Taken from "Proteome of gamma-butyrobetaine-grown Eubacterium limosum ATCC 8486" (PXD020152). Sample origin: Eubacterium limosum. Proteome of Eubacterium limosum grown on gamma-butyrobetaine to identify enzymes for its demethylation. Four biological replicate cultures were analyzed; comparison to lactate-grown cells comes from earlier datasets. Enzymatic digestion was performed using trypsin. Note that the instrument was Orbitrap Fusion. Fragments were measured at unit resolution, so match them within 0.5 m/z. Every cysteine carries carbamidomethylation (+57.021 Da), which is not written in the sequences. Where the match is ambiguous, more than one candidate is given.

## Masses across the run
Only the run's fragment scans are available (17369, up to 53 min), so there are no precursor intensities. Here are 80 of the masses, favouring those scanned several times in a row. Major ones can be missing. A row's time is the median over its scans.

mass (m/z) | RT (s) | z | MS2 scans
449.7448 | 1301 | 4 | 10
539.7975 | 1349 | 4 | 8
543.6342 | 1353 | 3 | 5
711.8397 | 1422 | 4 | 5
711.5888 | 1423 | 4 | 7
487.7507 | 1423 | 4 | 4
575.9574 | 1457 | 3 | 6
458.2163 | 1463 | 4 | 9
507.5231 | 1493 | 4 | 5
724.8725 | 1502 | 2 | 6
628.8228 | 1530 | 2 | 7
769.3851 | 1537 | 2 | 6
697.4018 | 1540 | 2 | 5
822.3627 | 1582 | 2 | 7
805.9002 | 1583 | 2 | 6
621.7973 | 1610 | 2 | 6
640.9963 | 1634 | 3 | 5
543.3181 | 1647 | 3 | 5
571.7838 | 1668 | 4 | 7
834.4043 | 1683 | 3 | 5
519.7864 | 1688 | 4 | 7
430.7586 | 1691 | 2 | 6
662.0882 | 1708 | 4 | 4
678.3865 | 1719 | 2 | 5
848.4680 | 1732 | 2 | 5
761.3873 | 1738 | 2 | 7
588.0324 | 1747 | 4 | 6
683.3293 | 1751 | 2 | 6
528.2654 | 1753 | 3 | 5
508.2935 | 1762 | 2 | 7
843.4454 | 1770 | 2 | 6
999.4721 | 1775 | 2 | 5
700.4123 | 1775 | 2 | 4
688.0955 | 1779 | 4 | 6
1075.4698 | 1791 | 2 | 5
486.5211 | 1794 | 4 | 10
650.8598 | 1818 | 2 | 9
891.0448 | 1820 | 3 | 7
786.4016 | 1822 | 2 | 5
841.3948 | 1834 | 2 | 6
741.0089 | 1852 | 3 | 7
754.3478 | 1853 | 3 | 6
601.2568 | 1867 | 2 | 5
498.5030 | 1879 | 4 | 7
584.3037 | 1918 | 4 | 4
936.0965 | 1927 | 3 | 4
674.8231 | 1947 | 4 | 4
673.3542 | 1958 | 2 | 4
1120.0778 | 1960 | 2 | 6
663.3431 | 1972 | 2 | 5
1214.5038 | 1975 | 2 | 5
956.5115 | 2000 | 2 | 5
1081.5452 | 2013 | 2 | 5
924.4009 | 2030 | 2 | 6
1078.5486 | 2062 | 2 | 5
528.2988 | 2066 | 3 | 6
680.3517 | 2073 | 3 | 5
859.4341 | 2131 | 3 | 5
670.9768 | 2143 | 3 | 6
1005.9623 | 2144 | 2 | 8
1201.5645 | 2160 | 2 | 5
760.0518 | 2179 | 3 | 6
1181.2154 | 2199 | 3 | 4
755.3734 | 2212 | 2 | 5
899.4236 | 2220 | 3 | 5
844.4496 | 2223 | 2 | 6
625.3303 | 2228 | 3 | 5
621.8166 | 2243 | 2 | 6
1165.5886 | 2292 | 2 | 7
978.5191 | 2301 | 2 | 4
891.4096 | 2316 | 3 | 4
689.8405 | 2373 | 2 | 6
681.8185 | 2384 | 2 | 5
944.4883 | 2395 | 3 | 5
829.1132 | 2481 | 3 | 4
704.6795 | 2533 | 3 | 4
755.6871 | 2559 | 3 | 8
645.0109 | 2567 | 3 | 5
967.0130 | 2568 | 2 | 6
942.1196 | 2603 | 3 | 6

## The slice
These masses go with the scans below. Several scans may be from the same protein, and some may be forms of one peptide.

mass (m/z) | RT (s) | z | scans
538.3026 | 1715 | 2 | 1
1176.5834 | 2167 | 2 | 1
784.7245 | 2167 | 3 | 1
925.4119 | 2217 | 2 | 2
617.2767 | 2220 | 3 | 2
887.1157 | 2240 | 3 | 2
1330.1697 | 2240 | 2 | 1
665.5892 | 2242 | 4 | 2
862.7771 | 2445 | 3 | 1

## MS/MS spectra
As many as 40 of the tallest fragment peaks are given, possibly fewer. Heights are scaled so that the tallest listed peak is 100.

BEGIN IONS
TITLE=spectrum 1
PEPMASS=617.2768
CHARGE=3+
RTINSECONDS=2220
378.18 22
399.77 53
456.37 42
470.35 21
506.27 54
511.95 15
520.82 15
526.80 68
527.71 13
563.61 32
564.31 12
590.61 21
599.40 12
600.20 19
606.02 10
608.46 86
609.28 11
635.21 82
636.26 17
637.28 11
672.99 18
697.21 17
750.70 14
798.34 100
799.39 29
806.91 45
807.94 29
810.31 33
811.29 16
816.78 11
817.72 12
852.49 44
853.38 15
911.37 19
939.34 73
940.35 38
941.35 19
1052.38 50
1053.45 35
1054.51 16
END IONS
Fragment assignments: 798.34: y6, 608.46: b9++, 635.21: y5, 939.34: b7, 526.80: b8++, 506.27: y4, 399.77: y6++, 1052.38: b8, 852.49: b13++, 456.37: y7++, 940.35: b7 13C, 1053.45: b8 13C, 810.31: b6, 799.39: y6 13C, 378.18: y3, 470.35: b7++, 911.37: y7, 672.99: b10++, 636.26: y5 13C, 697.21: b5, 811.29: b6 13C, 520.82: y8++, 750.70: y12++, 599.40: b9-H2O++, 816.78: b12++
Best match: YWDTMLELYEQCAK
Match probability: 0.99
Source protein: Methanol--corrinoid methyltransferase (B2M23_16850, A0AAC9QWL9)

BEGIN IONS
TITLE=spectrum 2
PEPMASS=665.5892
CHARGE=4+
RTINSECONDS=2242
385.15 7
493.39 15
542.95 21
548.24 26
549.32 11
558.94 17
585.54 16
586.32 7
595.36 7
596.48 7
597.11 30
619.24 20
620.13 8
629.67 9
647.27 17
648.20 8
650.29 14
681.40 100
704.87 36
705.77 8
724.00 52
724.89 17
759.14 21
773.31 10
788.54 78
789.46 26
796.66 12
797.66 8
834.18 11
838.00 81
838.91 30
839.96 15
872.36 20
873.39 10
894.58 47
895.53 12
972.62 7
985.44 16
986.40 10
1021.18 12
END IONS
Fragment assignments: 838.00: y14++, 788.54: y13++, 724.00: y12++, 894.58: y15++, 704.87: y19+++, 548.24: b5, 759.14: y20+++, 872.36: b9, 619.24: b6, 985.44: b10, 650.29: y11++, 1021.18: y18++, 549.32: b5 13C, 986.40: b10 13C, 773.31: b8, 620.13: b6 13C, 385.15: b4, 972.62: y17++
Best match: AAELYAPGVLVEFETVPDFTEHPK
Match probability: 0.99
Source protein: Methanol--corrinoid methyltransferase (B2M23_16850, A0AAC9QWL9)

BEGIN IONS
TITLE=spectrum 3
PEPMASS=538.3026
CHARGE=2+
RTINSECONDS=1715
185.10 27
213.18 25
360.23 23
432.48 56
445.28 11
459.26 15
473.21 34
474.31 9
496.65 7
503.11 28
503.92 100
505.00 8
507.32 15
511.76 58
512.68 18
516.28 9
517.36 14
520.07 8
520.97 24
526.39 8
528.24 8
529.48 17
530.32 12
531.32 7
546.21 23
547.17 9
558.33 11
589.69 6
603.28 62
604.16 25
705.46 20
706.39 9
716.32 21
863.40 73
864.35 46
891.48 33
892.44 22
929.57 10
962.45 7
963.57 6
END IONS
Fragment assignments: 863.40: y8, 603.28: y6, 432.48: y8++, 864.35: y8 13C, 473.21: b4, 185.10: a2, 213.18: b2, 604.16: y6 13C, 546.21: y5, 360.23: b3, 716.32: y7, 529.48: precursor-H2O++, 445.28: a4, 929.57: b9, 474.31: b4 13C, 547.17: y5 13C, 528.24: y5-H2O, 962.45: y9
Best match: IVFIGPCAAK
Match probability: 0.99
Source protein: 4Fe-4S dicluster domain-containing protein (B2M23_19320, A0AAC9W4A8)

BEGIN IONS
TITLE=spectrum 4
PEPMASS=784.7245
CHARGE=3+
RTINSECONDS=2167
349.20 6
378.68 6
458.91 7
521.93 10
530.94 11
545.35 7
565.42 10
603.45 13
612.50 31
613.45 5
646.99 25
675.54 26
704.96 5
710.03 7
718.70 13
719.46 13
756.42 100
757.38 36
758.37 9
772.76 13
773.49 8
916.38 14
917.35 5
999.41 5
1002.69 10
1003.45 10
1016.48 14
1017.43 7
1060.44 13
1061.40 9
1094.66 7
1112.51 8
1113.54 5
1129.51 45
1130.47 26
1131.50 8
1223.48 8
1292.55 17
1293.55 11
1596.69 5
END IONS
Fragment assignments: 756.42: y7, 1129.51: b10, 757.38: y7 13C, 612.50: y11++, 675.54: b12++, 1130.47: b10 13C, 646.99: b11++, 1292.55: b11, 1016.48: b9, 916.38: y8, 1060.44: y10, 603.45: y11-H2O++, 718.70: b13++, 530.94: y10++, 1293.55: b11 13C, 521.93: y10-H2O++, 565.42: b10++, 1003.45: y9, 1002.69: b18++, 1061.40: y10 13C, 1112.51: b10-NH3, 1223.48: y11, 458.91: y8++, 545.35: y5, 710.03: b13-H2O++, 1017.43: b9 13C, 1094.66: b20-H2O++, 378.68: y7++, 349.20: y3, 1113.54: b10-NH3 13C, 917.35: y8 13C, 1596.69: b14, 999.41: b9-NH3
Best match: LAINNLDDFIYGSCPNPVTTK
Match probability: 0.90
Source protein: Methanol--corrinoid methyltransferase (B2M23_16850, A0AAC9QWL9)

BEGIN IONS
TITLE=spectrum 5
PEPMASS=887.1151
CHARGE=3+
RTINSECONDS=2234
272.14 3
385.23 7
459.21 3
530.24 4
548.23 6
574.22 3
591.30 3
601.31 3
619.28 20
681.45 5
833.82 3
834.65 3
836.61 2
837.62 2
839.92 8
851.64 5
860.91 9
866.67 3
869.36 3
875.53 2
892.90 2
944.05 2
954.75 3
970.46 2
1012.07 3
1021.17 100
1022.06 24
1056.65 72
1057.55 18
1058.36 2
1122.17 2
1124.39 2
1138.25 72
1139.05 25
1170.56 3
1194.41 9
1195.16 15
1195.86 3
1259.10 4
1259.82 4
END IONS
Same neutral mass as scan 2, in a different charge state and at about the same time. Shared peaks include scan 2's b4, b5, b6 and y18++.
Fragment assignments: 1021.17: y18++, 1138.25: y20++, 1056.65: y19++, 619.28: b6, 1194.41: y21++, 839.92: y22+++, 385.23: b4, 548.23: b5, 530.24: b5-H2O, 1259.10: y22++, 601.31: b6-H2O, 272.14: b3, 1170.56: y10, 1012.07: y18-H2O++, 970.46: y8
Best match: AAELYAPGVLVEFETVPDFTEHPK
Match probability: 0.90
Source protein: Methanol--corrinoid methyltransferase (B2M23_16850, A0AAC9QWL9)

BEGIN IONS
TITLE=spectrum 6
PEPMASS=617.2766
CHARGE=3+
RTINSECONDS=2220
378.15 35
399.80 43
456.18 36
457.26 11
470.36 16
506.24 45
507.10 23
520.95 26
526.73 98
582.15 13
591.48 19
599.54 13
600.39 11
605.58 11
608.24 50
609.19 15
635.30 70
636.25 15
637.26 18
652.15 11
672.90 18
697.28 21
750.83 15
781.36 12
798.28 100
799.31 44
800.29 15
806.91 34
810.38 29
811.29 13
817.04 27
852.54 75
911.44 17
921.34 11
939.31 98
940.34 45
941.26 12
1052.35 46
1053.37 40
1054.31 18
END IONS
Same precursor as scan 1 and at about the same time. Recurring here: that scan's y4, y5, y6, y6++, y7, y7++, y8++ and y12++.
Fragment assignments: 798.28: y6, 939.31: b7, 526.73: b8++, 852.54: b13++, 635.30: y5, 608.24: b9++, 1052.35: b8, 940.34: b7 13C, 506.24: y4, 799.31: y6 13C, 399.80: y6++, 456.18: y7++, 378.15: y3, 810.38: b6, 817.04: b12++, 520.95: y8++, 697.28: b5, 672.90: b10++, 911.44: y7, 470.36: b7++, 636.25: y5 13C, 750.83: y12++, 811.29: b6 13C, 781.36: y6-NH3, 921.34: b7-H2O
Best match: YWDTMLELYEQCAK
Match probability: 0.99
Source protein: Methanol--corrinoid methyltransferase (B2M23_16850, A0AAC9QWL9)

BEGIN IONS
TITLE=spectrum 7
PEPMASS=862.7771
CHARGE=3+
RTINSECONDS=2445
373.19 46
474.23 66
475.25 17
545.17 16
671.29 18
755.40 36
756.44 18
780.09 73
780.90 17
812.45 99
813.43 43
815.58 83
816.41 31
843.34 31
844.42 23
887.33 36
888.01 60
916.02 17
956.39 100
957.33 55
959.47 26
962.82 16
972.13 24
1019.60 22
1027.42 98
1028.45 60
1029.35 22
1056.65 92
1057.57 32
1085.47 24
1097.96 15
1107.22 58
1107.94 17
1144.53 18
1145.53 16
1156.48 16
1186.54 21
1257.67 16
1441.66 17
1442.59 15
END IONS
Fragment assignments: 956.39: b9, 812.45: y8, 1027.42: b10, 1056.65: b21++, 815.58: y16++, 780.09: y15++, 474.23: y4, 1028.45: b10 13C, 1107.22: b22++, 957.33: b9 13C, 373.19: y3, 813.43: y8 13C, 887.33: b17++, 755.40: y7, 843.34: b8, 959.47: y9, 972.13: y19++, 1019.60: y20-H2O++, 756.44: y7 13C, 1144.53: y11, 916.02: b18++, 475.25: y4 13C, 1441.66: b14, 545.17: y5, 1442.59: b14 13C, 1097.96: b22-H2O++
Best match: EGDEVIAEIAPAFVGQFGPLATPEK via the M+1 peak
Match probability: 0.99
Source protein: 4Fe-4S dicluster domain-containing protein (B2M23_19320, A0AAC9W4A8)

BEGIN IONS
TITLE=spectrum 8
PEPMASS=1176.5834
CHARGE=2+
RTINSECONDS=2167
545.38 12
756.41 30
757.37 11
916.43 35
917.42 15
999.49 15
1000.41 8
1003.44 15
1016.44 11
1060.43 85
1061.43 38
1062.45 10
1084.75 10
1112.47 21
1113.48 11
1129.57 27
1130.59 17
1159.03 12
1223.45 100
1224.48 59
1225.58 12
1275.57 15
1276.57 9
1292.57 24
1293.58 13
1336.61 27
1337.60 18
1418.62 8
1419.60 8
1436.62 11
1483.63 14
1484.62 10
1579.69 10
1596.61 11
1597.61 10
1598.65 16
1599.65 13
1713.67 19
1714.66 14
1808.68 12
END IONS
Same neutral mass as scan 4, in a different charge state and at about the same time. Shared peaks include that scan's b11, b14, y5, y7, y8, y9, y10 and y11.
Fragment assignments: 1223.45: y11, 1060.43: y10, 1224.48: y11 13C, 1061.43: y10 13C, 916.43: y8, 756.41: y7, 1129.57: b10, 1336.61: y12, 1292.57: b11, 1112.47: b10-NH3, 1713.67: y15, 1337.60: y12 13C, 1130.59: b10 13C, 1598.65: y14, 917.42: y8 13C, 1003.44: y9, 1275.57: b11-NH3, 999.49: b9-NH3, 1483.63: y13, 1714.66: y15 13C, 1293.58: b11 13C, 1599.65: y14 13C, 545.38: y5, 757.37: y7 13C, 1113.48: b10-NH3 13C, 1596.61: b14, 1016.44: b9, 1436.62: b13, 1484.62: y13 13C, 1084.75: y19++, 1579.69: b14-NH3, 1597.61: b14 13C, 1276.57: b11-NH3 13C, 1000.41: b9-NH3 13C, 1419.60: b13-NH3, 1418.62: b13-H2O
Best match: LAINNLDDFIYGSCPNPVTTK
Match probability: 0.99
Source protein: Methanol--corrinoid methyltransferase (B2M23_16850, A0AAC9QWL9)

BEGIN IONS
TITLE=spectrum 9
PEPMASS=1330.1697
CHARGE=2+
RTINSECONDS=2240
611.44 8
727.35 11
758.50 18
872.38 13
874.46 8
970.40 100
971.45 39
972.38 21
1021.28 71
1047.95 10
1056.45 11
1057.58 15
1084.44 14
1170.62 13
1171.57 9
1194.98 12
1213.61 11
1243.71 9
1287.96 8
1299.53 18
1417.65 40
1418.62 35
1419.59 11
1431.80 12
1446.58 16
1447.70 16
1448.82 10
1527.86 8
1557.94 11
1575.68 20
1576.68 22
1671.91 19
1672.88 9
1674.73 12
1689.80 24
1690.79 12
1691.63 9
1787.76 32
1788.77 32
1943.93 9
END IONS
Same neutral mass as scan 5, in a different charge state and at about the same time. The peaks in common include scan 5's y8, y10 and y18++.
Fragment assignments: 970.40: y8, 1021.28: y18++, 971.45: y8 13C, 1787.76: y15, 1788.77: y15 13C, 1689.80: b16, 1576.68: y13 13C, 1575.68: y13, 1671.91: b16-H2O, 758.50: y6, 1299.53: y11, 1447.70: y12 13C, 1446.58: y12, 1084.44: b11, 872.38: b9, 1170.62: y10, 1674.73: y14, 1690.79: b16 13C, 1213.61: b12, 1056.45: y19++ or a11, 1171.57: y10 13C, 1672.88: b16-H2O 13C, 1943.93: y17, 611.44: y5
Best match: AAELYAPGVLVEFETVPDFTEHPK
Match probability: 0.99
Source protein: Methanol--corrinoid methyltransferase (B2M23_16850, A0AAC9QWL9)

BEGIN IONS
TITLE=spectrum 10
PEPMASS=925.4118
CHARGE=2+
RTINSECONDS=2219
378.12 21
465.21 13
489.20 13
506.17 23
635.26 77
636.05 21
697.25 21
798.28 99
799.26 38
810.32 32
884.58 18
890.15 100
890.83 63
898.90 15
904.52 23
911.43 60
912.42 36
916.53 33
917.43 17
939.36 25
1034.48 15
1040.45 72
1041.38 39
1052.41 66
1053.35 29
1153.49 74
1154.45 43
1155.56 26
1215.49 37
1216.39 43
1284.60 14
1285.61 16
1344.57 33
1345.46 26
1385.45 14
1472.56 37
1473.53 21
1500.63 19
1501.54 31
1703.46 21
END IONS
The same neutral mass as scan 1, at another charge and at about the same time. Shared peaks include scan 1's b6, b7, b8, y3, y4, y5, y6 and y7.
Fragment assignments: 798.28: y6, 635.26: y5, 1153.49: y9, 1040.45: y8, 1052.41: b8, 911.43: y7, 1154.45: y9 13C, 1041.38: y8 13C, 799.26: y6 13C, 1215.49: b9, 1472.56: b11, 912.42: y7 13C, 1344.57: b10, 916.53: precursor-H2O++, 810.32: b6, 1053.35: b8 13C, 1345.46: b10 13C, 939.36: b7, 506.17: y4, 1473.53: b11 13C, 697.25: b5, 378.12: y3, 1500.63: y12, 1034.48: b8-H2O, 1385.45: y11, 1284.60: y10, 489.20: y4-NH3, 465.21: b3
Best match: YWDTMLELYEQCAK
Match probability: 0.99
Source protein: Methanol--corrinoid methyltransferase (B2M23_16850, A0AAC9QWL9)

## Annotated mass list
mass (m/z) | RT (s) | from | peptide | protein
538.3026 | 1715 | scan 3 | IVFIGPCAAK | 4Fe-4S dicluster domain-containing protein (A0AAC9W4A8)
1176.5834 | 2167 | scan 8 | LAINNLDDFIYGSCPNPVTTK | Methanol--corrinoid methyltransferase (A0AAC9QWL9)
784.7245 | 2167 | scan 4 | LAINNLDDFIYGSCPNPVTTK | Methanol--corrinoid methyltransferase (A0AAC9QWL9)
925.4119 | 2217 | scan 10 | YWDTMLELYEQCAK | Methanol--corrinoid methyltransferase (A0AAC9QWL9)
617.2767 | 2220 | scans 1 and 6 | YWDTMLELYEQCAK | Methanol--corrinoid methyltransferase (A0AAC9QWL9)
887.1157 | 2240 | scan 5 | AAELYAPGVLVEFETVPDFTEHPK | Methanol--corrinoid methyltransferase (A0AAC9QWL9)
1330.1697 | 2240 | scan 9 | AAELYAPGVLVEFETVPDFTEHPK | Methanol--corrinoid methyltransferase (A0AAC9QWL9)
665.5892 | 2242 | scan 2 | AAELYAPGVLVEFETVPDFTEHPK | Methanol--corrinoid methyltransferase (A0AAC9QWL9)
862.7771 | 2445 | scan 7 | EGDEVIAEIAPAFVGQFGPLATPEK via the M+1 peak | 4Fe-4S dicluster domain-containing protein (A0AAC9W4A8)

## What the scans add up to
- Scans 1, 2, 4, 5, 6, 8, 9 and 10: 3 peptides of Methanol--corrinoid methyltransferase (B2M23_16850, A0AAC9QWL9). These scans cover residues 8-28, 74-97 and 144-157 of its 460 residues.
- Scans 3 and 7: 2 peptides of 4Fe-4S dicluster domain-containing protein (B2M23_19320, A0AAC9W4A8). These scans cover residues 227-251 and 340-349 of its 506 residues.